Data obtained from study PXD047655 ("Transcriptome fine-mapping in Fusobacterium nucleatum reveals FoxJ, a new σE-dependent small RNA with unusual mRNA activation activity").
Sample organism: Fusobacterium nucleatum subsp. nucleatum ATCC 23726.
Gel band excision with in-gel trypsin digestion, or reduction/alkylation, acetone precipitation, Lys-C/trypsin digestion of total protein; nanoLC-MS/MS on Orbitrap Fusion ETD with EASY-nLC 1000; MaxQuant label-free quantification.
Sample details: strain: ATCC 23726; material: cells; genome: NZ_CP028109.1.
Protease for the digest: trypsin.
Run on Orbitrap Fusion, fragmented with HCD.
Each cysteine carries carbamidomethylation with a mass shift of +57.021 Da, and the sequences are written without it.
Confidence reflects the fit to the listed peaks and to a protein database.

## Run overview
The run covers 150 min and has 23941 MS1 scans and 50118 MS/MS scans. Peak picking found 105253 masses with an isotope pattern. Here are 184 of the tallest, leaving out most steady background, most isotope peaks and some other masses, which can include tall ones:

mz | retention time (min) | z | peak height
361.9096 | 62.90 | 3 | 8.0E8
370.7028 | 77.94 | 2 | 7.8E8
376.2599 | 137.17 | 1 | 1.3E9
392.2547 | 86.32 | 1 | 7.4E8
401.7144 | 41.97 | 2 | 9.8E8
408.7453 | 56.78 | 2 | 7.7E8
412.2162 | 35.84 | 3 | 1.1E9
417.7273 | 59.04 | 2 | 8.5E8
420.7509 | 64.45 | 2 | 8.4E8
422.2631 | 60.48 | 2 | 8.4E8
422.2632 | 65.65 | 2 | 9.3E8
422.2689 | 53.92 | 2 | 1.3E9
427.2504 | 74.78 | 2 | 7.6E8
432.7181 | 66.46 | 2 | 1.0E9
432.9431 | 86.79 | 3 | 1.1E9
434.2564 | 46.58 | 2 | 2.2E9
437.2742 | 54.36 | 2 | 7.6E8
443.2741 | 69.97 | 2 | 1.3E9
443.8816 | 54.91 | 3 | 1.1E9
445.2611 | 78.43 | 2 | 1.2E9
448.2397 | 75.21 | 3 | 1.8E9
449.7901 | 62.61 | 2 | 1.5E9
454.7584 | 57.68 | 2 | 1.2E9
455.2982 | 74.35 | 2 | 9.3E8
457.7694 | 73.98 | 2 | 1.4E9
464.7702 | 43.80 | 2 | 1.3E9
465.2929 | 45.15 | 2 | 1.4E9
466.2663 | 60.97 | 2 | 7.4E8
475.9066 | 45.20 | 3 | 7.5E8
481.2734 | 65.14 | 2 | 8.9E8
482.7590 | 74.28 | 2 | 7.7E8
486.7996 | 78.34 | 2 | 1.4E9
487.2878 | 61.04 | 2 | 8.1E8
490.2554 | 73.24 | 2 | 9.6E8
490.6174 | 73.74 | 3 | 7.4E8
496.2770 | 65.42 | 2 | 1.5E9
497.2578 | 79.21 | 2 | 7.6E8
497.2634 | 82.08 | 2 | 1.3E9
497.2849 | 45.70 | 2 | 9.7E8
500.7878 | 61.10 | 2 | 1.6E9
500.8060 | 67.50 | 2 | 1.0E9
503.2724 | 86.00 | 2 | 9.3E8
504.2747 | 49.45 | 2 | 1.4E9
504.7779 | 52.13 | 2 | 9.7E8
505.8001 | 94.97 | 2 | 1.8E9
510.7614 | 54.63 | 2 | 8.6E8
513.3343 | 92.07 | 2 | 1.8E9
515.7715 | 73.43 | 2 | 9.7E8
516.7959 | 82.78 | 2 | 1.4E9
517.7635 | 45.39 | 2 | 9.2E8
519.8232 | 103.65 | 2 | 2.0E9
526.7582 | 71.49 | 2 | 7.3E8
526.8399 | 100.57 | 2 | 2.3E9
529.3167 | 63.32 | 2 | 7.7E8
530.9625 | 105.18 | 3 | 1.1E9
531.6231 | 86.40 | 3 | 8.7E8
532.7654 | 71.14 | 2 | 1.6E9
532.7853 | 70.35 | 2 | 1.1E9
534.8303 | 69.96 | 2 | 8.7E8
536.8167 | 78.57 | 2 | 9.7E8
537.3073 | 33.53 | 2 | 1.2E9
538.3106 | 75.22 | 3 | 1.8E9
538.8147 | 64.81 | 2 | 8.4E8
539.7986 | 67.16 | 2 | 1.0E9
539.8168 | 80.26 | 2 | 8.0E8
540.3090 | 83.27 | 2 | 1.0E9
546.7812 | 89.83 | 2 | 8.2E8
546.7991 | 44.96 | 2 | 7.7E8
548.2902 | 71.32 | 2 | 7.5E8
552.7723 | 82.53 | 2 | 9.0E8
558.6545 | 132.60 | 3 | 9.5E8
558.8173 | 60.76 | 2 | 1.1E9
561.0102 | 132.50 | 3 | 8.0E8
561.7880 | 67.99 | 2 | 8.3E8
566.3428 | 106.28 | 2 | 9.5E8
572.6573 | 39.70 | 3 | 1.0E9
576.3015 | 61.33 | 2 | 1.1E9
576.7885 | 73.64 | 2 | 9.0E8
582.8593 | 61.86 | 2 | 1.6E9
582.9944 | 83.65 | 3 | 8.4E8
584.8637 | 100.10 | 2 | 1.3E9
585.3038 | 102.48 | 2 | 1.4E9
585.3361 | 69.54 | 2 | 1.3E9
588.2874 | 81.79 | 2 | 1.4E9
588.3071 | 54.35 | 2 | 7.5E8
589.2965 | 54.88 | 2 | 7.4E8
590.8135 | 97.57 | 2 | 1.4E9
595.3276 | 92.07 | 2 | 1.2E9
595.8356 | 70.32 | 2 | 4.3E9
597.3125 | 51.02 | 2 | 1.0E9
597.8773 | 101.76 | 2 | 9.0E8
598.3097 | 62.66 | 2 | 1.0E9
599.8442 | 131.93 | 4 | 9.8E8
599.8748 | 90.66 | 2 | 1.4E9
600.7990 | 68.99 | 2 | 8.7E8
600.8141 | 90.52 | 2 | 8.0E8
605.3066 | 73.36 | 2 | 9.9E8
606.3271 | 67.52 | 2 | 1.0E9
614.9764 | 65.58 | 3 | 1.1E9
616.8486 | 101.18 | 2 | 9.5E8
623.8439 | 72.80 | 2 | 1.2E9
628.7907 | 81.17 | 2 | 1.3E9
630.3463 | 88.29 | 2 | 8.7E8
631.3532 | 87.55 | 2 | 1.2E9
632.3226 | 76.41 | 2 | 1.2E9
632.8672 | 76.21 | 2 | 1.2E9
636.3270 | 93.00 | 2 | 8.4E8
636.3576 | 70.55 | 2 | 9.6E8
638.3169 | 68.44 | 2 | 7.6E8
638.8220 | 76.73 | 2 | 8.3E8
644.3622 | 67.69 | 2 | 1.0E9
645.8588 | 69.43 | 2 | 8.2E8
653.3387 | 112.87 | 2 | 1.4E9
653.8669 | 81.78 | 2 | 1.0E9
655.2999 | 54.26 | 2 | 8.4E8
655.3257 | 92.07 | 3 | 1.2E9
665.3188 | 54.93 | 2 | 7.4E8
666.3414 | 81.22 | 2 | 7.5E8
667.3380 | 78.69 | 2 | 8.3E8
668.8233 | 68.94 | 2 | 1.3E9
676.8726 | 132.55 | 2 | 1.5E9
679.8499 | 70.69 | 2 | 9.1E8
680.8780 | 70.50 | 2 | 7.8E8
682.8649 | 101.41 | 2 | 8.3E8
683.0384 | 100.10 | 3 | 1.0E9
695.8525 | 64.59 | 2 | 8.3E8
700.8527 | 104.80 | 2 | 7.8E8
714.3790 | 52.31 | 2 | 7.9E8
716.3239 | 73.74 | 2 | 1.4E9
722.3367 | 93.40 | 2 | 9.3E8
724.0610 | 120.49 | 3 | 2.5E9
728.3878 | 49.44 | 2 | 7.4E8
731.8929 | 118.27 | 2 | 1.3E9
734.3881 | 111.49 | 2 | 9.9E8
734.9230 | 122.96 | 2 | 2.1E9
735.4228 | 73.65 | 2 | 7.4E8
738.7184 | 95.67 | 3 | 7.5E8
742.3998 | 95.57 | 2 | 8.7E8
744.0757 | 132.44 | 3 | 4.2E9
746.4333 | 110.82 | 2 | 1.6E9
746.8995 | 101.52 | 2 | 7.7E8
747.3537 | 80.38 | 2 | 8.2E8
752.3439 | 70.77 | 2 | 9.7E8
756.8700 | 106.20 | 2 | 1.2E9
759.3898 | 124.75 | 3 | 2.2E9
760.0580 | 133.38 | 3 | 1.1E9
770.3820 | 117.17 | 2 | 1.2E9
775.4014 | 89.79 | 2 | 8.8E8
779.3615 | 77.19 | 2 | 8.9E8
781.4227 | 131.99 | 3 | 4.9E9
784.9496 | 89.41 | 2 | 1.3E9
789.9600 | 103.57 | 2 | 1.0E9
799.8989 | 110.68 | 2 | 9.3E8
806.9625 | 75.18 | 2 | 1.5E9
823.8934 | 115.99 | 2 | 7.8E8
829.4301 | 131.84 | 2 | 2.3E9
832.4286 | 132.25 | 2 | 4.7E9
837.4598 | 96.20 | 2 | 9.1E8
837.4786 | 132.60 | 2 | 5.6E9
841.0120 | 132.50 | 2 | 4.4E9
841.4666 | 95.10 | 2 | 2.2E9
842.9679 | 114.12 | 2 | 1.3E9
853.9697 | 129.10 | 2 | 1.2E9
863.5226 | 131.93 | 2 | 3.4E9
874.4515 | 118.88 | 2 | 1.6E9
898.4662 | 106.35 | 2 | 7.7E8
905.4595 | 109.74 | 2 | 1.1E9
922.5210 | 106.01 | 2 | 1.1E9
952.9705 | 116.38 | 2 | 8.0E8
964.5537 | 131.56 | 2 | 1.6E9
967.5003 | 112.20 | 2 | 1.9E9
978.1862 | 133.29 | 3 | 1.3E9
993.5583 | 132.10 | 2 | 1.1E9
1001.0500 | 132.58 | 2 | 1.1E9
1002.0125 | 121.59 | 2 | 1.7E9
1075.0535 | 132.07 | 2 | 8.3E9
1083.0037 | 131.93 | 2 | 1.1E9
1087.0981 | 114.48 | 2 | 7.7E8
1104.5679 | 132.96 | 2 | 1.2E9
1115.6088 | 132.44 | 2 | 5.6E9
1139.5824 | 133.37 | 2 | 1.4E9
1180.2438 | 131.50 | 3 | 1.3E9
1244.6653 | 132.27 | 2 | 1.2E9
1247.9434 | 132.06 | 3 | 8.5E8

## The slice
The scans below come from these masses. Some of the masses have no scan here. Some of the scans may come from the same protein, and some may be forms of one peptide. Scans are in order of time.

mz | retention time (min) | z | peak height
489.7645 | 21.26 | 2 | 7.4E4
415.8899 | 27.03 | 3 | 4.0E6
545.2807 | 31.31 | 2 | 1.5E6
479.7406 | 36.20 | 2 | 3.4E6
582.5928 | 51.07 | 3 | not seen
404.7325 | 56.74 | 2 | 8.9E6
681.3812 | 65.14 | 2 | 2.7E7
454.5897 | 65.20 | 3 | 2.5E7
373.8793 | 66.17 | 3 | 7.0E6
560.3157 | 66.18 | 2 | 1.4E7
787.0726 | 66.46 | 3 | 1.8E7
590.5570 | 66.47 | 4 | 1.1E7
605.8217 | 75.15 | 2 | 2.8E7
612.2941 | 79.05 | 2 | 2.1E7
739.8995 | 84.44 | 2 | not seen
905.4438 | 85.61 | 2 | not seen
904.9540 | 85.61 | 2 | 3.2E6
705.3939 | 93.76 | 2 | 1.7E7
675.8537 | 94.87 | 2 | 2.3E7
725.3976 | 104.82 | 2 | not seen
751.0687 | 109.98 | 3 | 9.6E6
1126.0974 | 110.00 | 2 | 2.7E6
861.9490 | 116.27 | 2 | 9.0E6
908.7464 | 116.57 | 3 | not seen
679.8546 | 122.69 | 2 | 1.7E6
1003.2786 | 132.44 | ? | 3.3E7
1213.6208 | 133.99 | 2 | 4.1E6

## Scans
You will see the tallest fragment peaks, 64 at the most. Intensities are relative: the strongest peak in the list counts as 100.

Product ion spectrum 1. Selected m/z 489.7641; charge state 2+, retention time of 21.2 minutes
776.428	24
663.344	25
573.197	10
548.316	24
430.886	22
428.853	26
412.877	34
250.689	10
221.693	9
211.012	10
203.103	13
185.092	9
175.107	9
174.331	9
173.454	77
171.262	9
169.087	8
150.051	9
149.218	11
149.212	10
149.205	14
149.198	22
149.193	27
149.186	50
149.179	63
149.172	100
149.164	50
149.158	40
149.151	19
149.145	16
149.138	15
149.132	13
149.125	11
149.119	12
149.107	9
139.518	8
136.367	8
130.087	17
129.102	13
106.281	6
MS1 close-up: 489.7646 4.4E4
Fragment assignments: 548.316 is y5 | 663.344 is y6 +D | 776.428 is y7 +I | 203.103 is b2 +TT | 185.092 is b2-H2O | 175.107 is a2
Proposed peptide: TTIDGSTKR - 0.90
From: Transcriptional repressor NrdR (nrdR, Q8R605)

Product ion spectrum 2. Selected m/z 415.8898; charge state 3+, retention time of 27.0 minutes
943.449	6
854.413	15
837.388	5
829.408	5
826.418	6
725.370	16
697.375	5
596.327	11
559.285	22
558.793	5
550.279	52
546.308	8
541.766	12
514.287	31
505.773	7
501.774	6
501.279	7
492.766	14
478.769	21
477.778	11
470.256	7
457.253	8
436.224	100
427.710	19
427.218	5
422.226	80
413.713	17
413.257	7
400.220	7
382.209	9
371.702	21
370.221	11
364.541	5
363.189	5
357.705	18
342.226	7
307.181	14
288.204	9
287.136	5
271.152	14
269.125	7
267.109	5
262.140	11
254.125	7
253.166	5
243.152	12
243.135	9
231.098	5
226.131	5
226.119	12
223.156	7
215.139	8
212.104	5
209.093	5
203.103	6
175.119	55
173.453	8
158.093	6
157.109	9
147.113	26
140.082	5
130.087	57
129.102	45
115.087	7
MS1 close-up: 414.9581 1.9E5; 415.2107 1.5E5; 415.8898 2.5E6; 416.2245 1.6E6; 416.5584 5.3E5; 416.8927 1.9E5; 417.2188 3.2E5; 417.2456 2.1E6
Fragment assignments: 147.113 is y1 +K | 262.140 is y2 +D | 271.152 is b2 +RN | 370.221 is b3 +V | 457.253 is b4 +S | 307.181 is b5^2+ +R | 371.702 is b6^2+ +E | 436.224 is b7^2+ +E | 492.766 is b8^2+ +L | 550.279 is b9^2+ +D | 129.102 is y1-H2O | 130.087 is y1-NH3 | 254.125 is b2-NH3 | 596.327 is b5-NH3 | 725.370 is b6-NH3 | 363.189 is b6-NH3^2+ | 854.413 is b7-NH3 | 427.218 is b7-H2O^2+ | 427.710 is b7-NH3^2+ | 541.766 is b9-NH3^2+ | 342.226 is a3 | 215.139 is int(EL-CO) | 243.135 is int(EL)
Proposed peptide: RNVSREELDK - 0.99
From: Transcriptional repressor NrdR (nrdR, Q8R605)

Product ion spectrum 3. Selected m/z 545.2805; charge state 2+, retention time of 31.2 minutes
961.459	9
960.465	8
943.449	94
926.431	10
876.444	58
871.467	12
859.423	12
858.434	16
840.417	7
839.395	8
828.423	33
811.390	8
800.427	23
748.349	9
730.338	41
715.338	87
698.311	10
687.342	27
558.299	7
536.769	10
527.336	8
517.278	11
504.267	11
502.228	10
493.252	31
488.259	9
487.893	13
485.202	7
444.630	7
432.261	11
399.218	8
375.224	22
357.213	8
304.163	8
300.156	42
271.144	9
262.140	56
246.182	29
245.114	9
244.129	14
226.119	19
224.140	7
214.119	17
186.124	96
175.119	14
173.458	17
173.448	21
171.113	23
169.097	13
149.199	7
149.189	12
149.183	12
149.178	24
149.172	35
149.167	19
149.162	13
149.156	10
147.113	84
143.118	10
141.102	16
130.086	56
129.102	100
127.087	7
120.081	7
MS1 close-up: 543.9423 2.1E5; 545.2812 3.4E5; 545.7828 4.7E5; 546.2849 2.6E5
Relative to scan 2, this peptide measures about 156.10 Da lighter. Shared peaks include that scan's y1 and y2. Shifted by that mass: that scan's b3 to 214.119 (b2 here).
Fragment assignments: 147.113 is y1 +K | 262.140 is y2 +D | 375.224 is y3 +L | 504.267 is y4 +E | 876.444 is y7 +SRE | 488.259 is y8^2+ +V | 214.119 is b2 +NV | 715.338 is b6 | 828.423 is b7 +L | 943.449 is b8 +D | 129.102 is y1-H2O | 130.086 is y1-NH3 | 244.129 is y2-H2O | 245.114 is y2-NH3 | 357.213 is y3-H2O | 858.434 is y7-H2O | 859.423 is y7-NH3 | 698.311 is b6-NH3 | 811.390 is b7-NH3 | 926.431 is b8-NH3 | 186.124 is a2 | 687.342 is a6 | 800.427 is a7 | 536.769 is prec-NH3^2+ | 502.228 is int(SREE)
Proposed peptide: NVSREELDK - 0.99
From: Transcriptional repressor NrdR (nrdR, Q8R605)

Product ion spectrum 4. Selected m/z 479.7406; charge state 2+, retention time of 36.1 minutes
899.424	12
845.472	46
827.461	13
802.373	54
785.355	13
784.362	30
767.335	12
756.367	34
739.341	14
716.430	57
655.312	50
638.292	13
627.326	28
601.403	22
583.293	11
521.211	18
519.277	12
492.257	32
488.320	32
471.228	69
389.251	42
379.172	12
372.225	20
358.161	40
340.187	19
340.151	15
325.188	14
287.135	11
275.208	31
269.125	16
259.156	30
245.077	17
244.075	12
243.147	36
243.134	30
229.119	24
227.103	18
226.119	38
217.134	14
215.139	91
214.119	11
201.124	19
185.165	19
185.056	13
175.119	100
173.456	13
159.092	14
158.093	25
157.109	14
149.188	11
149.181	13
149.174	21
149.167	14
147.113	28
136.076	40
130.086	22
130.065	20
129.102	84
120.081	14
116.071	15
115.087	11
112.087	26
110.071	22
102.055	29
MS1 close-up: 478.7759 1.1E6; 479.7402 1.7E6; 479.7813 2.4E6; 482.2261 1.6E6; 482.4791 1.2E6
Fragment assignments: 175.119 is y1 +R | 802.373 is y6 | 492.257 is b4 | 784.362 is b6 +YE | 157.109 is y1-H2O | 158.093 is y1-NH3 | 287.135 is y2-NH3 | 638.292 is b5-NH3 | 767.335 is b6-NH3 | 756.367 is a6 | 471.228 is prec-NH3^2+ | 102.055 is E immonium | 112.087 is R-NH3 immonium | 120.081 is F immonium | 136.076 is Y immonium
Proposed peptide: RFSTYER - 0.99
From: Transcriptional repressor NrdR (nrdR, Q8R605)

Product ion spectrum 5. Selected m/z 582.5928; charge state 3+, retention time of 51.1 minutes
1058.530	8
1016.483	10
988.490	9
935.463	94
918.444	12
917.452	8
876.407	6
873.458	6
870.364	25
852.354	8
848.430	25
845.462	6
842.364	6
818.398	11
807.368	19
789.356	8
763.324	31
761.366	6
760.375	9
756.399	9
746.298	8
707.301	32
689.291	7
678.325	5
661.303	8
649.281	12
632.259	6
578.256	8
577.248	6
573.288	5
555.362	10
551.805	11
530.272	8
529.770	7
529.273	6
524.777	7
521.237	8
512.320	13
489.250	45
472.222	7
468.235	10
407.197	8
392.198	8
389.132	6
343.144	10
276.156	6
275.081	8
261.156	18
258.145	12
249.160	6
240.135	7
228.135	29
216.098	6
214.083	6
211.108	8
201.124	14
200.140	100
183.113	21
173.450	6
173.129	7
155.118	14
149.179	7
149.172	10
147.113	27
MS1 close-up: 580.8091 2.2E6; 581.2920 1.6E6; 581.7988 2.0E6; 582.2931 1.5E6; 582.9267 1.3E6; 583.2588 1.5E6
Fragment assignments: 147.113 is y1 +K | 261.156 is y2 +N | 392.198 is y3 +M | 489.250 is y4 +P | 649.281 is y5 +C | 763.324 is y6 +N | 876.407 is y7 +I | 521.237 is b5 | 578.256 is b6 +G | 707.301 is b7 +E | 870.364 is b8 +Y | 472.222 is y4-NH3 | 632.259 is y5-NH3 | 746.298 is y6-NH3 | 689.291 is b7-H2O | 852.354 is b8-H2O | 842.364 is a8 | 343.144 is int(PMN) | 389.132 is int(CPM)
Proposed peptide: YGKGDGEYINCPMNK - 0.99
From: Methylenetetrahydrofolate--tRNA-(uracil-5-)-methyltransferase TrmFO (trmFO, Q8REM9)
Apparently also in the isolation window: NLSGIRDMEK/2 at m/z 581.80, with 228.135 is b2 | 276.156 is y2 | 407.197 is y3 | 678.325 is y5 | 756.399 is b7 | 848.430 is y7 | 935.463 is y8 | 1016.483 is b9

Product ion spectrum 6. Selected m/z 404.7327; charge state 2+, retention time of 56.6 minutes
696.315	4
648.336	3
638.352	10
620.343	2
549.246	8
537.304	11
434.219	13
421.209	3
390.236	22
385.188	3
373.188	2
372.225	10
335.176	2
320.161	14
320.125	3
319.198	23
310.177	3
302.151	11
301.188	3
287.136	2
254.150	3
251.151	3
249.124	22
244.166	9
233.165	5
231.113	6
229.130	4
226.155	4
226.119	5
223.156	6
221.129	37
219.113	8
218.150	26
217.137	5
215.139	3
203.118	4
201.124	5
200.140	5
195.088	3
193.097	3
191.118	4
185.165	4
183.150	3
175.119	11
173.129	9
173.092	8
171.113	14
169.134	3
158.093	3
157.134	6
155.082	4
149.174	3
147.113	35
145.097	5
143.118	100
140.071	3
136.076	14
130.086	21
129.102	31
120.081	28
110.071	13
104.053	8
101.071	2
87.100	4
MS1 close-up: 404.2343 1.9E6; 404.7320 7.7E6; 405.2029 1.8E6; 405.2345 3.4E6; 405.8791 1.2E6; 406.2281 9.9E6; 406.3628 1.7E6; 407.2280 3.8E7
Fragment assignments: 147.113 is y1 +K | 218.150 is y2 +A | 319.198 is y3 +T | 390.236 is y4 +A | 537.304 is y5 +F | 638.352 is y6 +T | 171.113 is b2 +GL | 129.102 is y1-H2O | 130.086 is y1-NH3 | 200.140 is y2-H2O | 201.124 is y2-NH3 | 301.188 is y3-H2O | 372.225 is y4-H2O | 620.343 is y6-H2O | 254.150 is b3-H2O | 143.118 is a2 | 244.166 is a3 | 145.097 is int(AT-CO) | 155.082 is int(AT-H2O) | 173.092 is int(AT) | 191.118 is int(FA-CO) | 215.139 is int(LT) | 219.113 is int(FA) | 221.129 is int(TF-CO) | 231.113 is int(TF-H2O) | 249.124 is int(TF) | 302.151 is int(TFA-H2O) | 320.161 is int(TFA) | 421.209 is int(TFAT) | 120.081 is F immonium
Proposed peptide: GLTFATAK - 0.99
From: Transcriptional repressor NrdR (nrdR, Q8R605)

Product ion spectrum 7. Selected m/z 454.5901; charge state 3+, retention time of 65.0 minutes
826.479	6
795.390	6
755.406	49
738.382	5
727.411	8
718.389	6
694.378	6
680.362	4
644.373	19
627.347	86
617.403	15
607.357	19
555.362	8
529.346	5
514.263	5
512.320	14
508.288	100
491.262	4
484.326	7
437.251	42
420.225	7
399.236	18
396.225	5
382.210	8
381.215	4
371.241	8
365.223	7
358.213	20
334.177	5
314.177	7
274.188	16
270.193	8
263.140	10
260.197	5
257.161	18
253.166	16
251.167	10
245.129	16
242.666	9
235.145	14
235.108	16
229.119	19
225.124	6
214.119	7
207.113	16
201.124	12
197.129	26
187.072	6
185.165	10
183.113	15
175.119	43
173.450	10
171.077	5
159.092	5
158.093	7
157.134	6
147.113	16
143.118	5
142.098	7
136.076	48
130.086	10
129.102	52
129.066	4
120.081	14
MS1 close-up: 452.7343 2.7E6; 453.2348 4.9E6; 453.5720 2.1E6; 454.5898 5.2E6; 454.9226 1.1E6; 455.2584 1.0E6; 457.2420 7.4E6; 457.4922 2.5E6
Fragment assignments: 175.119 is y1 +R | 274.188 is y2 +V | 437.251 is y3 +Y | 508.288 is y4 +A | 607.357 is y5 +V | 270.193 is b2 +LR | 399.236 is b3 +E | 512.320 is b4 +L | 627.347 is b5 +D | 314.177 is b5^2+ | 755.406 is b6 +Q | 158.093 is y1-NH3 | 257.161 is y2-NH3 | 420.225 is y3-NH3 | 491.262 is y4-NH3 | 718.389 is y6-NH3 | 253.166 is b2-NH3 | 382.210 is b3-NH3 | 738.382 is b6-NH3 | 371.241 is a3 | 484.326 is a4 | 727.411 is a6 | 201.124 is int(LD-CO) | 207.113 is int(AY-CO) | 229.119 is int(LD) | 235.108 is int(AY) | 235.145 is int(YV-CO) | 263.140 is int(YV) | 334.177 is int(VAY) | 514.263 is int(RELD) | 136.076 is Y immonium
Proposed peptide: LRELDQVAYVR - 0.99
From: Transcriptional repressor NrdR (nrdR, Q8R605)

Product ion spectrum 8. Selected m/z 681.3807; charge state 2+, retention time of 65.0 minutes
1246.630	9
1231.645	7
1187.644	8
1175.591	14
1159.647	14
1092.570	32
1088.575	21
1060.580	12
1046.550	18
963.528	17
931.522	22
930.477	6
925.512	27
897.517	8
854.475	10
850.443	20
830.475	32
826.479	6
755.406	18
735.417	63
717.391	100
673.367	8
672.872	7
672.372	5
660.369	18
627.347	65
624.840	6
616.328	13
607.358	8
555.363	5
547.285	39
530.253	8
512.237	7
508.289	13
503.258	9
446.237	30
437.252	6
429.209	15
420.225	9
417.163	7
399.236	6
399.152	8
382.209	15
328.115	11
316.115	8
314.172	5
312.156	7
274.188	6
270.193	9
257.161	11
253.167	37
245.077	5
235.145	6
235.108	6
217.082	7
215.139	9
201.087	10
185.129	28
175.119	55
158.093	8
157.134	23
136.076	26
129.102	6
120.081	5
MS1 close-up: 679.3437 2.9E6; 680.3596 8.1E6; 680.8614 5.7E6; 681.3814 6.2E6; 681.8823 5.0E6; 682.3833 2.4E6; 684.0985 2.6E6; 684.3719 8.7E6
The same neutral mass as scan 7, at another charge and at about the same time. The peaks in common include scan 7's b3, b5, b6, y1, y2, y3, y4 and y5.
Fragment assignments: 175.119 is y1 +R | 274.188 is y2 +V | 437.252 is y3 +Y | 508.289 is y4 +A | 607.358 is y5 +V | 735.417 is y6 +Q | 850.443 is y7 +D | 963.528 is y8 +L | 1092.570 is y9 +E | 624.840 is y10^2+ +R | 270.193 is b2 +LR | 399.236 is b3 +E | 627.347 is b5 +LD | 755.406 is b6 +Q | 854.475 is b7 +V | 925.512 is b8 +A | 1088.575 is b9 +Y | 1187.644 is b10 +V | 158.093 is y1-NH3 | 257.161 is y2-NH3 | 420.225 is y3-NH3 | 1231.645 is y10-NH3 | 616.328 is y10-NH3^2+ | 253.167 is b2-NH3 | 382.209 is b3-NH3 | 826.479 is a7 | 897.517 is a8 | 1060.580 is a9 | 1159.647 is a10 | 672.372 is prec-H2O^2+ | 672.872 is prec-NH3^2+ | 235.108 is int(AY) | 136.076 is Y immonium
Proposed peptide: LRELDQVAYVR - 0.99
From: Transcriptional repressor NrdR (nrdR, Q8R605)
Apparently also in the isolation window: IAEDTLGITPSSR/2 at m/z 680.36, with 185.129 is b2 | 314.172 is b3 | 446.237 is y4 | 547.285 is y5 | 660.369 is y6 | 717.391 is y7 | 830.475 is y8 | 931.522 is y9 | 1046.550 is y10 | 1175.591 is y11 | 1246.630 is y12

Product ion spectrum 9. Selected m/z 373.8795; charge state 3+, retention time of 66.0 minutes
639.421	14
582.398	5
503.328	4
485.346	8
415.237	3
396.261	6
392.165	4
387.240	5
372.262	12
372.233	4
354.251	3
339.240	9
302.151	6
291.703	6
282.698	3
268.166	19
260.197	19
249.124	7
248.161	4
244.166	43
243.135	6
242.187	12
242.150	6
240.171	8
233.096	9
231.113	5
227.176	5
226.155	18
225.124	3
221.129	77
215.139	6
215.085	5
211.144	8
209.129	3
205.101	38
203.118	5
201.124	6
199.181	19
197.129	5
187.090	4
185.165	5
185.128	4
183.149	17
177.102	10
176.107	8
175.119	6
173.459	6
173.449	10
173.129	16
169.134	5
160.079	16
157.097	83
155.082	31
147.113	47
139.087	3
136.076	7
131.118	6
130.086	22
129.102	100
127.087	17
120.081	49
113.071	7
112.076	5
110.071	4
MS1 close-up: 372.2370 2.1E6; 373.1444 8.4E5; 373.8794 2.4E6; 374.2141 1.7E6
Fragment assignments: 147.113 is y1 +K | 244.166 is y2 +P | 372.262 is y3 +K | 485.346 is y4 +L | 582.398 is y5 +P | 291.703 is y5^2+ | 639.421 is y6 +G | 233.096 is b2 +TM | 129.102 is y1-H2O | 130.086 is y1-NH3 | 226.155 is y2-H2O | 354.251 is y3-H2O | 215.085 is b2-H2O | 205.101 is a2 | 268.166 is int(GPL) | 302.151 is int(FGP) | 339.240 is int(PLK) | 396.261 is int(GPLK) | 415.237 is int(FGPL) | 120.081 is F immonium
Proposed peptide: TMTFGPLKPK - 0.99
From: Methylenetetrahydrofolate--tRNA-(uracil-5-)-methyltransferase TrmFO (trmFO, Q8REM9)

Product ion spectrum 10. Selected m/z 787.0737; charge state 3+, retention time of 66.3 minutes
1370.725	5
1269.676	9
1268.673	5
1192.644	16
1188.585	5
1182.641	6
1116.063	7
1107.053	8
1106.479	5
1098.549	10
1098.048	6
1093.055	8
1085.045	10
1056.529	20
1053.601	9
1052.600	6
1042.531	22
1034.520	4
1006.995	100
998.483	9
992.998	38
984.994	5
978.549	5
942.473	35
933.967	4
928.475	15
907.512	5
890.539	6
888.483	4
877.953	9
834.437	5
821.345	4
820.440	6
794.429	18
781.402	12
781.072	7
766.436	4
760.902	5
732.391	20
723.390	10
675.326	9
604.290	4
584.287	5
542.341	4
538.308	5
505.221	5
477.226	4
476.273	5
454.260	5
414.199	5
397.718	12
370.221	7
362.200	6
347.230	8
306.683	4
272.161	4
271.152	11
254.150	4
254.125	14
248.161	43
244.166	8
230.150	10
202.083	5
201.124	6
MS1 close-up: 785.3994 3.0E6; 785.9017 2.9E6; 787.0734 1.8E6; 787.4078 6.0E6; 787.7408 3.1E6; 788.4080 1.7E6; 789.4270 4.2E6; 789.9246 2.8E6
Fragment assignments: 248.161 is y2 +TK | 347.230 is y3 +V | 476.273 is y4 +E | 584.287 is y10^2+ | 271.152 is b2 +NR | 370.221 is b3 +V | 538.308 is b5 +PA | 723.390 is b7 +GQ | 362.200 is b7^2+ | 794.429 is b8 +A | 397.718 is b8^2+ | 907.512 is b9 +L | 454.260 is b9^2+ | 978.549 is b10 +A | 1192.644 is b12 +VD | 732.391 is b14^2+ +RD | 760.902 is b15^2+ +G | 834.437 is b16^2+ +F | 877.953 is b17^2+ +S | 942.473 is b18^2+ +E | 1006.995 is b19^2+ +E | 1056.529 is b20^2+ +V | 1107.053 is b21^2+ +T | 230.150 is y2-H2O | 675.326 is y6-NH3 | 254.125 is b2-NH3 | 933.967 is b18-NH3^2+ | 998.483 is b19-NH3^2+ | 1098.048 is b21-H2O^2+ | 1098.549 is b21-NH3^2+ | 766.436 is a8 | 781.072 is prec-H2O^3+ | 781.402 is prec-NH3^3+ | 201.124 is int(VT)
Proposed peptide: NRVPAGQALAVDRDGFSEEVTK - 0.99
From: Methylenetetrahydrofolate--tRNA-(uracil-5-)-methyltransferase TrmFO (trmFO, Q8REM9)

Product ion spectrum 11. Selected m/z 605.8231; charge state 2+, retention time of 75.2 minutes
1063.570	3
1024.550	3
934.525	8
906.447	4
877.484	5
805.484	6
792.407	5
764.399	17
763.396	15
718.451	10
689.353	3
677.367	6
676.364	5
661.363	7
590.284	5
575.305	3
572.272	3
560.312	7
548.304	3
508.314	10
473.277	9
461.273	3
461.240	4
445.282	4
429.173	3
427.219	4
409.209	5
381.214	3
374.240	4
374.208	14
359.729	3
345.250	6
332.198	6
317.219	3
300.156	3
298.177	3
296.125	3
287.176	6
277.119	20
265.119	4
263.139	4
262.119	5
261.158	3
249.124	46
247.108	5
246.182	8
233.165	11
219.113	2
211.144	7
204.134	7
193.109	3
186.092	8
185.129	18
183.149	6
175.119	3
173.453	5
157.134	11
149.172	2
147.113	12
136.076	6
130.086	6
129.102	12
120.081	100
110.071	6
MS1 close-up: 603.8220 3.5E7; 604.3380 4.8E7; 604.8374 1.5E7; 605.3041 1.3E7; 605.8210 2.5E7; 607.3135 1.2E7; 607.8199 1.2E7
Fragment assignments: 147.113 is y1 +K | 246.182 is y2 +V | 345.250 is y3 +V | 508.314 is y4 +Y | 718.451 is y6 +PI | 359.729 is y6^2+ | 805.484 is y7 +S | 934.525 is y8 +E | 1063.570 is y9 +E | 277.119 is b2 +FE | 129.102 is y1-H2O | 130.086 is y1-NH3 | 249.124 is a2 | 183.149 is int(PI-CO) | 211.144 is int(PI) | 263.139 is int(YV) | 298.177 is int(SPI) | 374.208 is int(PIY) | 427.219 is int(ESPI) | 461.240 is int(SPIY) | 473.277 is int(PIYV) | 120.081 is F immonium | 136.076 is Y immonium
Proposed peptide: FEESPIYVVK - 0.99
From: Transcriptional repressor NrdR (nrdR, Q8R605)

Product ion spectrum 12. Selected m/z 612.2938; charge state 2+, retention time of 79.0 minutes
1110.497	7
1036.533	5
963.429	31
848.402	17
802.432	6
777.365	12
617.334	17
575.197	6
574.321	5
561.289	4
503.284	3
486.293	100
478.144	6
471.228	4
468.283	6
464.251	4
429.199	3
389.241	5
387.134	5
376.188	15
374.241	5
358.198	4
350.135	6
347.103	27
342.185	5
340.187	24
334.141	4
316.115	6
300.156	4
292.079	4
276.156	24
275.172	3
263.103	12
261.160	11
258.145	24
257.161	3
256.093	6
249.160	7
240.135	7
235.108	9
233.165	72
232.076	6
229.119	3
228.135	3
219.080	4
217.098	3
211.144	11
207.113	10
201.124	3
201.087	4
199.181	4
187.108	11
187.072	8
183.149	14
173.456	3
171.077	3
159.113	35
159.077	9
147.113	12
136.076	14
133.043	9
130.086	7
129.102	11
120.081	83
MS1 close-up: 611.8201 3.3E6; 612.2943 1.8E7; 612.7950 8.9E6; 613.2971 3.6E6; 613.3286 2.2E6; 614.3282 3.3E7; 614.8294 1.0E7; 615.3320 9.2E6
Fragment assignments: 147.113 is y1 +K | 276.156 is y2 +E | 389.241 is y3 +I | 486.293 is y4 +P | 617.334 is y5 +M | 777.365 is y6 +C | 848.402 is y7 +A | 963.429 is y8 +D | 1110.497 is y9 +F | 261.160 is b2 +LF | 376.188 is b3 +D | 129.102 is y1-H2O | 130.086 is y1-NH3 | 258.145 is y2-H2O | 468.283 is y4-H2O | 233.165 is a2 | 159.077 is int(DA-CO) | 183.149 is int(PI-CO) | 187.072 is int(DA) | 211.144 is int(PI) | 232.076 is int(AC) | 235.108 is int(FD-CO) | 263.103 is int(FD) | 292.079 is int(CM) | 334.141 is int(FDA) | 340.187 is int(PIE) | 342.185 is int(MPI) | 347.103 is int(DAC) | 471.228 is int(MPIE) | 478.144 is int(DACM) | 120.081 is F immonium | 133.043 is C(cam) immonium
Proposed peptide: LFDACMPIEK - 0.99
From: Methylenetetrahydrofolate--tRNA-(uracil-5-)-methyltransferase TrmFO (trmFO, Q8REM9)
Apparently also in the isolation window: SVSFDIAEVQK/2 at m/z 611.82, with 187.108 is b2 | 275.172 is y2 | 374.241 is y3 | 503.284 is y4 | 574.321 is y5 | 802.432 is y7 | 1036.533 is y9

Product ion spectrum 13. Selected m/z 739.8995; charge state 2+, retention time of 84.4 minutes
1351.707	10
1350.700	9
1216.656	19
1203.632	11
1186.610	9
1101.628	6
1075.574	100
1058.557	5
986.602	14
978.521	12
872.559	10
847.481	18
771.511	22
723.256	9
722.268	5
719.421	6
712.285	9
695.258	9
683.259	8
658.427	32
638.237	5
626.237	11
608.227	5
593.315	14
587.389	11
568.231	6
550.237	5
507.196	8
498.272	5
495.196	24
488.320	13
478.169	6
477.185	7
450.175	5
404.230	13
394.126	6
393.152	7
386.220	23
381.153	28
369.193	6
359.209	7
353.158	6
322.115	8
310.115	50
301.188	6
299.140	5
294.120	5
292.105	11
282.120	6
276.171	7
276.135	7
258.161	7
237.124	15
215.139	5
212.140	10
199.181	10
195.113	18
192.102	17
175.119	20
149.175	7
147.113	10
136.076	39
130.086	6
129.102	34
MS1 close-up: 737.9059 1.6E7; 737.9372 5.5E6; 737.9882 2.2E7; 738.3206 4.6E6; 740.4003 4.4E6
Fragment assignments: 175.119 is y1 +R | 719.421 is y6 | 847.481 is y8 +GA | 978.521 is y9 +M | 1075.574 is y10 +P | 1203.632 is y11 +Q | 1350.700 is y12 +F | 276.171 is b2 +KF | 404.230 is b3 +Q | 1058.557 is y10-NH3 | 1186.610 is y11-NH3 | 258.161 is b2-H2O | 386.220 is b3-H2O | 1351.707 is y12 isotope
Proposed peptide: KFQPMGANFGIIR - 0.99
From: Methylenetetrahydrofolate--tRNA-(uracil-5-)-methyltransferase TrmFO (trmFO, Q8REM9)

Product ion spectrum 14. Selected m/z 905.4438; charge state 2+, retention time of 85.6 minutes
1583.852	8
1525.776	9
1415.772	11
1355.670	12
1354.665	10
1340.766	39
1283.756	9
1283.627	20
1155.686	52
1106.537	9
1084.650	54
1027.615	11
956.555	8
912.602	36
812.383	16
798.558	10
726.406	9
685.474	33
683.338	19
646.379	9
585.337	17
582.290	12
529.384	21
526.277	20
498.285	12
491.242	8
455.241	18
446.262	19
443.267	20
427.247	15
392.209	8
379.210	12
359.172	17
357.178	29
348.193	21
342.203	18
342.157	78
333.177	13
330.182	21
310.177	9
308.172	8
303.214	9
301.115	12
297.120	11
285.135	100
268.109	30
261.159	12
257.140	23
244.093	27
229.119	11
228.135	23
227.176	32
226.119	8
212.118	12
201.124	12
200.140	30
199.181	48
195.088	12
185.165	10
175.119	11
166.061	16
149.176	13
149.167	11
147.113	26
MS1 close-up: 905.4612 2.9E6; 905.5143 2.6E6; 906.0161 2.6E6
Fragment assignments: 147.113 is y1 +K | 310.177 is y2 +Y | 582.290 is y5 +GNT | 683.338 is y6 +T | 812.383 is y7 +E | 1283.627 is y11 | 1354.665 is y12 +A | 285.135 is b2 +FH | 342.157 is b3 +G | 455.241 is b4 +I | 526.277 is b5 +A | 257.140 is a2 | 427.247 is a4 | 498.285 is a5 | 308.172 is int(HGI) | 357.178 is int(NIE) | 359.172 is int(PFN) | 379.210 is int(HGIA) | 1355.670 is y12 isotope
Proposed peptide: FHGIAPFNIETGNTYK via the M+1 peak - 0.65 or FHGIAPFN(deam)IETGNTYK - 0.20
From: 1-deoxy-D-xylulose-5-phosphate synthase (dxs, Q8R639)

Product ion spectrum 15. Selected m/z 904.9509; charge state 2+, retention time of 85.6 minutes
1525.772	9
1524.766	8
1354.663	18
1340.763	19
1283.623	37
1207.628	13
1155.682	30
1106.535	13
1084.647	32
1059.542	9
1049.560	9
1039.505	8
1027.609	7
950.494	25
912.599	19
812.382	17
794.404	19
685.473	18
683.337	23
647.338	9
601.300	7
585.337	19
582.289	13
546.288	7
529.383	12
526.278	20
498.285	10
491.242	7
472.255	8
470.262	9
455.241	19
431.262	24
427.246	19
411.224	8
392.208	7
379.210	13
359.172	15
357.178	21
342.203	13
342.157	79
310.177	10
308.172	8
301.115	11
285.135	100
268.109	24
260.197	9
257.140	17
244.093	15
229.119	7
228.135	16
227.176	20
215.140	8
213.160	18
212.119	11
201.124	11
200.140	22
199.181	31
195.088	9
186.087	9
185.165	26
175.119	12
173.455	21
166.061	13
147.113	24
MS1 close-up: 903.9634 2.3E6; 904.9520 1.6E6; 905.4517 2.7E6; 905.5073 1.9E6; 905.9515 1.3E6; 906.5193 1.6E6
Fragment assignments: 147.113 is y1 +K | 310.177 is y2 +Y | 411.224 is y3 +T | 582.289 is y5 +GN | 683.337 is y6 +T | 812.382 is y7 +E | 1039.505 is y9 +NI | 1283.623 is y11 +PF | 1354.663 is y12 +A | 1524.766 is y14 +GI | 285.135 is b2 +FH | 342.157 is b3 +G | 455.241 is b4 +I | 526.278 is b5 +A | 257.140 is a2 | 427.246 is a4 | 498.285 is a5 | 308.172 is int(HGI) | 357.178 is int(NIE) | 359.172 is int(PFN) | 379.210 is int(HGIA) | 472.255 is int(PFNI) | 601.300 is int(PFNIE) | 1525.772 is y14 isotope
Proposed peptide: FHGIAPFNIETGNTYK - 0.99
From: 1-deoxy-D-xylulose-5-phosphate synthase (dxs, Q8R639)
Apparently also in the isolation window: VLSDGQGTVGVFTDGNLK/2 at m/z 903.97, with 213.160 is b2 | 260.197 is y2 | 431.262 is y4 | 546.288 is y5 | 647.338 is y6 | 794.404 is y7 | 950.494 is y9 | 1049.560 is y10 | 1207.628 is y12

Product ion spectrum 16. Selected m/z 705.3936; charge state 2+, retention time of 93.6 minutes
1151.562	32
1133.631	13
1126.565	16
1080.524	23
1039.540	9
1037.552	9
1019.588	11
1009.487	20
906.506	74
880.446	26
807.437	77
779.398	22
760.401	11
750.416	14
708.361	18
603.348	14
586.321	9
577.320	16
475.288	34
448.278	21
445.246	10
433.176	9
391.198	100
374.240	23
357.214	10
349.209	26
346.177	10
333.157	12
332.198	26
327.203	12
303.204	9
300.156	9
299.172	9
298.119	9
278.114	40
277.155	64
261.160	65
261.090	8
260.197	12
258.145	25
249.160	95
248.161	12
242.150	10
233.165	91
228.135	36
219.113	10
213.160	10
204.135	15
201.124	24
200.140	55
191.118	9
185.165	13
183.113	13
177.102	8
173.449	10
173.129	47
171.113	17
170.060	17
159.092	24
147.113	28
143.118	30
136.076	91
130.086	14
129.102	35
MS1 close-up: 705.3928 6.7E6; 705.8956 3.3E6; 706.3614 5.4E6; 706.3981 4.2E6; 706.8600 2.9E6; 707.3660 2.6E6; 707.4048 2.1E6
Fragment assignments: 147.113 is y1 +K | 260.197 is y2 +L | 374.240 is y3 +N | 475.288 is y4 +T | 750.416 is y6 +FQ | 906.506 is y8 +VG | 1019.588 is y9 +I | 1133.631 is y10 +N | 277.155 is b2 +LY | 391.198 is b3 +N | 603.348 is b5 +IV | 807.437 is b7 +GF | 129.102 is y1-H2O | 130.086 is y1-NH3 | 357.214 is y3-NH3 | 445.246 is y8-NH3^2+ | 586.321 is b5-NH3 | 249.160 is a2 | 185.165 is int(IV-CO) | 200.140 is int(NI-CO) | 213.160 is int(IV) | 228.135 is int(NI) | 278.114 is int(YN) | 327.203 is int(NIV) | 333.157 is int(GFQ) | 136.076 is Y immonium
Proposed peptide: LYNIVGFQTNLK - 0.99
From: Methylenetetrahydrofolate--tRNA-(uracil-5-)-methyltransferase TrmFO (trmFO, Q8REM9)
Apparently also in the isolation window: LFAAETAMEVTTK/2 at m/z 706.36, with 248.161 is y2 | 261.160 is b2 | 332.198 is b3 | 349.209 is y3 | 448.278 is y4 | 577.320 is y5 | 708.361 is y6 | 779.398 is y7 | 880.446 is y8 | 1009.487 is y9 | 1080.524 is y10 | 1151.562 is y11

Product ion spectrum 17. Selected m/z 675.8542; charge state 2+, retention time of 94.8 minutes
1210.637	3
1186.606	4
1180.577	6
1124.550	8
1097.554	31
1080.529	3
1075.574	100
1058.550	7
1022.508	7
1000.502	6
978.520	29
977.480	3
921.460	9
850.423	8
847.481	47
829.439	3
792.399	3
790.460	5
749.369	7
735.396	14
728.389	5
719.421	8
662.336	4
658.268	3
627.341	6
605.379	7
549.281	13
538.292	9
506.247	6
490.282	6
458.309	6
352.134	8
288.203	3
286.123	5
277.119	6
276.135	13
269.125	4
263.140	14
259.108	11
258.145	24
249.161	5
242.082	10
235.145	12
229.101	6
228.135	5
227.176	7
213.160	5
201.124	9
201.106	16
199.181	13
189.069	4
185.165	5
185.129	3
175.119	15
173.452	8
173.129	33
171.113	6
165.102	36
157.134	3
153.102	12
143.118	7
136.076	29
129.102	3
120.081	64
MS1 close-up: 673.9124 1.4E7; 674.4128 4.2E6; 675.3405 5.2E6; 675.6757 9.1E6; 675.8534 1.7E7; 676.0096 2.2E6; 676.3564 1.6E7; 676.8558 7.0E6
Against scan 13, this peptide measures about 128.09 Da lighter. Recurring here: scan 13's y1, y6, y8, y9 and y10. Shifted by that mass: that scan's b3 to 276.135 (b2 here).
Fragment assignments: 175.119 is y1 +R | 288.203 is y2 +I | 458.309 is y4 +GI | 605.379 is y5 +F | 719.421 is y6 +N | 790.460 is y7 +A | 847.481 is y8 +G | 978.520 is y9 +M | 1075.574 is y10 +P | 538.292 is y10^2+ | 276.135 is b2 +FQ | 1058.550 is y10-NH3 | 1186.606 is y11-NH3 | 259.108 is b2-NH3 | 143.118 is int(GI-CO) | 171.113 is int(GI) | 189.069 is int(MG) | 199.181 is int(II-CO) | 201.106 is int(PM-CO) | 227.176 is int(II) | 229.101 is int(PM) | 286.123 is int(PMG) | 120.081 is F immonium
Proposed peptide: FQPMGANFGIIR - 0.99
From: Methylenetetrahydrofolate--tRNA-(uracil-5-)-methyltransferase TrmFO (trmFO, Q8REM9)
Apparently also in the isolation window: SIGMYVYLPGNTTHAIMR/3 at m/z 675.34, with 201.124 is b2 | 258.145 is b3 | 490.282 is y4 | 627.341 is y5 | 728.389 is y6 | 829.439 is y7 | 1000.502 is y9 | 1097.554 is y10 | 1210.637 is y11

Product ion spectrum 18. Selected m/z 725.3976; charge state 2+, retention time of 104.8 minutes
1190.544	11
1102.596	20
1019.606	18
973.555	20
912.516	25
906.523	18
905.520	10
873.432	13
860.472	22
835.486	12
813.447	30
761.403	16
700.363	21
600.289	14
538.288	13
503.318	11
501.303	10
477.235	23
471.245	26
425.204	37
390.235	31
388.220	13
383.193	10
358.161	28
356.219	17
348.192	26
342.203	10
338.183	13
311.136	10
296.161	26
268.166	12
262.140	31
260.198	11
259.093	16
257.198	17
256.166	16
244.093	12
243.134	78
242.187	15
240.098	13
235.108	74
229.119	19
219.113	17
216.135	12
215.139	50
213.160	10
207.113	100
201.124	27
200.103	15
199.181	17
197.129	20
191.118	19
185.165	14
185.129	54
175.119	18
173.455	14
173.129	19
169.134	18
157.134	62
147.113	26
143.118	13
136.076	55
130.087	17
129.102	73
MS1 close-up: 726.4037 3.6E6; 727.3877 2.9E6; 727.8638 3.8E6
Fragment assignments: 262.140 is y2 +KD | 390.235 is y3 +K | 503.318 is y4 +I | 761.403 is y6 +EE | 860.472 is y7 +V | 973.555 is y8 +I | 1102.596 is y9 +E | 235.108 is b2 +SF | 348.192 is b3 +I | 477.235 is b4 +E | 207.113 is a2 | 342.203 is int(EIV) | 356.219 is int(IEI) | 358.161 is int(VEE) | 471.245 is int(EIVE)
Proposed peptide: SFIEIVEEIKKD - 0.99
From: Transcriptional repressor NrdR (nrdR, Q8R605)

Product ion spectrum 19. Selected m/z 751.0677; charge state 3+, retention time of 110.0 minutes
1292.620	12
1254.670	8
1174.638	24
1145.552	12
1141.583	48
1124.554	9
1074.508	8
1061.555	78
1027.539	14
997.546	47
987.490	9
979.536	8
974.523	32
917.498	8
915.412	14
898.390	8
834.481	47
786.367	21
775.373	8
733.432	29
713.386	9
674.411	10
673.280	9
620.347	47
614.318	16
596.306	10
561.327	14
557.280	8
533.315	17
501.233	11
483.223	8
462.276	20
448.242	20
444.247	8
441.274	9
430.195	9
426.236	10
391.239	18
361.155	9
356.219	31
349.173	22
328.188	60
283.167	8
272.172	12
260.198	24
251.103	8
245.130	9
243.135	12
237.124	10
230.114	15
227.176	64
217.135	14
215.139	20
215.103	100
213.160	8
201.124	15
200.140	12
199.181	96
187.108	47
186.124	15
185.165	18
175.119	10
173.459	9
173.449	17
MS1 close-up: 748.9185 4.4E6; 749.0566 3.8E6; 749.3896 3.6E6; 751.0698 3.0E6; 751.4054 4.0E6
Fragment assignments: 260.198 is y2 +IK | 391.239 is y3 +M | 462.276 is y4 +A | 533.315 is y5 +A | 620.347 is y6 +S | 733.432 is y7 +L | 834.481 is y8 +T | 997.546 is y9 +Y | 227.176 is b2 +IL | 356.219 is b3 +E | 1027.539 is b9 | 1141.583 is b10 +N | 1254.670 is b11 +I | 979.536 is y9-H2O | 1124.554 is b10-NH3 | 199.181 is a2 | 230.114 is int(SAA) | 361.155 is int(SAAM) | 430.195 is int(GKED)
Proposed peptide: ILELGKEDENIYTLSAAMIK - 0.99
From: 1-deoxy-D-xylulose-5-phosphate synthase (dxs, Q8R639)

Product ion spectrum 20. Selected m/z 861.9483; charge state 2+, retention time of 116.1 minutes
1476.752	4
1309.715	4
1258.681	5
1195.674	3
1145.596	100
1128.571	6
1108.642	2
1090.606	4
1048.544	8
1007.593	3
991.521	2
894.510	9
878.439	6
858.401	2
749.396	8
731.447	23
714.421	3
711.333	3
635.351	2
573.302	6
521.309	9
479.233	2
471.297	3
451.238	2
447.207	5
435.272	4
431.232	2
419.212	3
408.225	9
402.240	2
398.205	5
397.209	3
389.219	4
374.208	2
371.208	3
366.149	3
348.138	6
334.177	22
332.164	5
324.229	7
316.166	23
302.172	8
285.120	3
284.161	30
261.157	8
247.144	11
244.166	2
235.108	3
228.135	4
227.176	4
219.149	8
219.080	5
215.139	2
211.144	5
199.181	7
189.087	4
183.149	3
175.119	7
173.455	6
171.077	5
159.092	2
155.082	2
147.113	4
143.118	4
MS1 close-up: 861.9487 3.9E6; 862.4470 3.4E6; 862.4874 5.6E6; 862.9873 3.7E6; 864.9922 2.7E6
Fragment assignments: 175.119 is y1 +R | 435.272 is y3 +FI | 635.351 is y5 +AE | 749.396 is y6 +N | 878.439 is y7 +E | 991.521 is y8 +L | 1048.544 is y9 +G | 1145.596 is y10 +P | 573.302 is y10^2+ | 1258.681 is y11 +I | 1476.752 is y13 +SM | 247.144 is b2 +VF | 334.177 is b3 +S | 1128.571 is y10-NH3 | 316.166 is b3-H2O | 447.207 is b4-H2O | 219.149 is a2 | 155.082 is int(PG) | 183.149 is int(IP-CO) | 211.144 is int(IP) | 219.080 is int(SM) | 235.108 is int(FS) | 332.164 is int(SMI) | 348.138 is int(FSM-H2O) | 366.149 is int(FSM) | 397.209 is int(PGLE) | 479.233 is int(FSMI)
Proposed peptide: VFSMIPGLENAEFIR - 0.99
From: Methylenetetrahydrofolate--tRNA-(uracil-5-)-methyltransferase TrmFO (trmFO, Q8REM9)
Apparently also in the isolation window: STLINSTLYPILFNK/2 at m/z 862.49, with 147.113 is y1 | 189.087 is b2 | 261.157 is y2 | 302.172 is b3 | 408.225 is y3 | 521.309 is y4 | 731.447 is y6 | 894.510 is y7 | 1007.593 is y8 | 1108.642 is y9 | 1195.674 is y10 | 1309.715 is y11

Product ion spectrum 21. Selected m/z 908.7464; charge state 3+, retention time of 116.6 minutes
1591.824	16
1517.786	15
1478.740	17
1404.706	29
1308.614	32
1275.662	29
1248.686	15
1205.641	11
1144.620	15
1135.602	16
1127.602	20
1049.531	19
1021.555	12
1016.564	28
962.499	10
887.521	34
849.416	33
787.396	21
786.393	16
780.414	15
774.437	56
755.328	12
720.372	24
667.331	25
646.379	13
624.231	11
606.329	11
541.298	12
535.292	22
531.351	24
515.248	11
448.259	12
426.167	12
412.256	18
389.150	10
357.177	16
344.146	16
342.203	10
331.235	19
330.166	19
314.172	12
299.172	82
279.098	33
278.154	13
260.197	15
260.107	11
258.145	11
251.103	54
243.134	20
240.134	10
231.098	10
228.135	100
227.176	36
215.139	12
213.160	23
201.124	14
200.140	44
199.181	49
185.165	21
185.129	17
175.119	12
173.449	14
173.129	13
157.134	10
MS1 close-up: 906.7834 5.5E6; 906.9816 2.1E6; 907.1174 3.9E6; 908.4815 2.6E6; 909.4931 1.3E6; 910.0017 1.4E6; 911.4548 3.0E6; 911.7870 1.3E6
Fragment assignments: 278.154 is y2 +MK | 448.259 is y4 +GL | 535.292 is y5 +S | 606.329 is y6 +A | 720.372 is y7 +N | 849.416 is y8 +E | 962.499 is y9 +L | 1049.531 is y10 +S | 1308.614 is y13 +GSD | 279.098 is b2 +DY | 426.167 is b3 +F | 755.328 is b6 +SEL | 624.231 is b5-H2O | 251.103 is a2 | 240.134 is int(SLG-H2O) | 258.145 is int(SLG) | 330.166 is int(SEL) | 342.203 is int(ELV) | 357.177 is int(LEN)
Proposed peptide: DYFSELVCSNSLGSDSLENASGLMK via the M+1 peak - 0.95
From: Methylenetetrahydrofolate--tRNA-(uracil-5-)-methyltransferase TrmFO (trmFO, Q8REM9)

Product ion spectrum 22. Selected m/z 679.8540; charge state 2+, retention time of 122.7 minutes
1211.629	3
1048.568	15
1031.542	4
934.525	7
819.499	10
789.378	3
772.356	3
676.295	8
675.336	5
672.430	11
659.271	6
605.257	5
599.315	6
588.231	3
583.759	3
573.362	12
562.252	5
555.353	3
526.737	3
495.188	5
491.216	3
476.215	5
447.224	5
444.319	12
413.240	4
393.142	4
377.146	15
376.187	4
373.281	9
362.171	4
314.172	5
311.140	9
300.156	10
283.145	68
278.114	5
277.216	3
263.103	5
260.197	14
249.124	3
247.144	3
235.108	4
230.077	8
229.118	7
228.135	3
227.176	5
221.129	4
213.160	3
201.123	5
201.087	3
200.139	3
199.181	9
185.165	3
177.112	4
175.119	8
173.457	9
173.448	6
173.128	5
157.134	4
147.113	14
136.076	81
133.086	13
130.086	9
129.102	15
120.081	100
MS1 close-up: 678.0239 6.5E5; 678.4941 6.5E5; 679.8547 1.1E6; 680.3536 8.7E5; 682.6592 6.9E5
Fragment assignments: 147.113 is y1 +K | 260.197 is y2 +L | 373.281 is y3 +L | 444.319 is y4 +A | 573.362 is y5 +E | 672.430 is y6 +V | 819.499 is y7 +F | 934.525 is y8 +D | 1048.568 is y9 +N | 1211.629 is y10 +Y | 311.140 is b2 +FY | 129.102 is y1-H2O | 130.086 is y1-NH3 | 555.353 is y5-H2O | 1031.542 is y9-NH3 | 283.145 is a2 | 199.181 is int(LL-CO) | 201.087 is int(EA) | 201.123 is int(VE-CO) | 227.176 is int(LL) | 229.118 is int(VE) | 230.077 is int(ND) | 235.108 is int(DF-CO) | 247.144 is int(FV) | 263.103 is int(DF) | 278.114 is int(YN) | 300.156 is int(VEA) | 314.172 is int(EAL) | 362.171 is int(DFV) | 376.187 is int(FVE) | 377.146 is int(NDF) | 393.142 is int(YND) | 413.240 is int(VEAL) | 447.224 is int(FVEA) | 476.215 is int(NDFV) | 491.216 is int(DFVE) | 120.081 is F immonium | 136.076 is Y immonium
Proposed peptide: FYNDFVEALLK - 0.99
From: Coproporphyrinogen dehydrogenase HemZ (hemZ, D5RF96)

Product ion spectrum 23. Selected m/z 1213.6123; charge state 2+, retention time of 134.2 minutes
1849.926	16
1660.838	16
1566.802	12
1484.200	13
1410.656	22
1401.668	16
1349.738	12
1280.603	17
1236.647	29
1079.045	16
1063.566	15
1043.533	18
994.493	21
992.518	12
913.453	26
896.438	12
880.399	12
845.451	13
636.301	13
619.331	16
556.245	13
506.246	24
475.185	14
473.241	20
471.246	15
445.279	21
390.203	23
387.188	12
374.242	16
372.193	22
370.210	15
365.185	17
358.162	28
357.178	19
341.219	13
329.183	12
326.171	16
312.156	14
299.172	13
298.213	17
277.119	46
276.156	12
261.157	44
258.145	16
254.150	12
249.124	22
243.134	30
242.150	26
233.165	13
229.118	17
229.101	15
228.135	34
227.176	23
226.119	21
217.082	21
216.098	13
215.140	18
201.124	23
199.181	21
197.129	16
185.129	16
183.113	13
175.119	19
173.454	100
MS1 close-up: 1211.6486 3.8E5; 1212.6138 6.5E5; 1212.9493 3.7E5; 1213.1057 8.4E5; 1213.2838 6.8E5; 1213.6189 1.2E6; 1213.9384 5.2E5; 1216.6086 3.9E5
Fragment assignments: none
Proposed peptide: no reliable match

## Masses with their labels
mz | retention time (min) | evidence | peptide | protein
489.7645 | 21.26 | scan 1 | TTIDGSTKR | nrdR
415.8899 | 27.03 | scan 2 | RNVSREELDK | nrdR
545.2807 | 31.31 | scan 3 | NVSREELDK | nrdR
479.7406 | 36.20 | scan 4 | RFSTYER | nrdR
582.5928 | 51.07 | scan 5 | YGKGDGEYINCPMNK | trmFO
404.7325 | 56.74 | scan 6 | GLTFATAK | nrdR
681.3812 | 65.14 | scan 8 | LRELDQVAYVR | nrdR
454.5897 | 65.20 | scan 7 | LRELDQVAYVR | nrdR
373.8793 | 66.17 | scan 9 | TMTFGPLKPK | trmFO
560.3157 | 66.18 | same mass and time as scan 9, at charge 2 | TMTFGPLKPK | trmFO
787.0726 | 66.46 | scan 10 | NRVPAGQALAVDRDGFSEEVTK | trmFO
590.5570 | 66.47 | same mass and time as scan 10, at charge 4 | NRVPAGQALAVDRDGFSEEVTK | trmFO
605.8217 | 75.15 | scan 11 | FEESPIYVVK | nrdR
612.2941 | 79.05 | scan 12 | LFDACMPIEK | trmFO
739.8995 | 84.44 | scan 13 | KFQPMGANFGIIR | trmFO
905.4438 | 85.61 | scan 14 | FHGIAPFNIETGNTYK via the M+1 peak (uncertain) | dxs
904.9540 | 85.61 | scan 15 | FHGIAPFNIETGNTYK | dxs
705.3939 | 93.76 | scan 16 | LYNIVGFQTNLK | trmFO
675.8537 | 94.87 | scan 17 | FQPMGANFGIIR | trmFO
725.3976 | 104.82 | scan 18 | SFIEIVEEIKKD | nrdR
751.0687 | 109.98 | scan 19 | ILELGKEDENIYTLSAAMIK | dxs
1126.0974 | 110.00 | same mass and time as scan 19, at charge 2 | ILELGKEDENIYTLSAAMIK | dxs
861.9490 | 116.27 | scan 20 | VFSMIPGLENAEFIR | trmFO
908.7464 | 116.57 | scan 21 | DYFSELVCSNSLGSDSLENASGLMK via the M+1 peak | trmFO
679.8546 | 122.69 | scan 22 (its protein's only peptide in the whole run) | FYNDFVEALLK | hemZ (rests on one peptide)
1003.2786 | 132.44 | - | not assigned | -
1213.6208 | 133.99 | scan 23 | not assigned | -

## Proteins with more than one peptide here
- Scans 1, 2, 3, 4, 6, 7, 8, 11 and 18: 8 peptides of Transcriptional repressor NrdR (nrdR, Q8R605). These scans cover residues 18-26, 36-52, 68-85, 115-125 and 138-149 of its 149 residues.
- Scans 5, 9, 10, 12, 13, 16, 17, 20 and 21: 9 peptides of Methylenetetrahydrofolate--tRNA-(uracil-5-)-methyltransferase TrmFO (trmFO, Q8REM9). These scans cover residues 45-69, 86-107, 182-196, 222-231, 239-248, 274-285, 292-306 and 391-403 of its 434 residues.
- Scans 14, 15 and 19: 2 peptides of 1-deoxy-D-xylulose-5-phosphate synthase (dxs, Q8R639). These scans cover residues 274-289 and 302-321 of its 600 residues.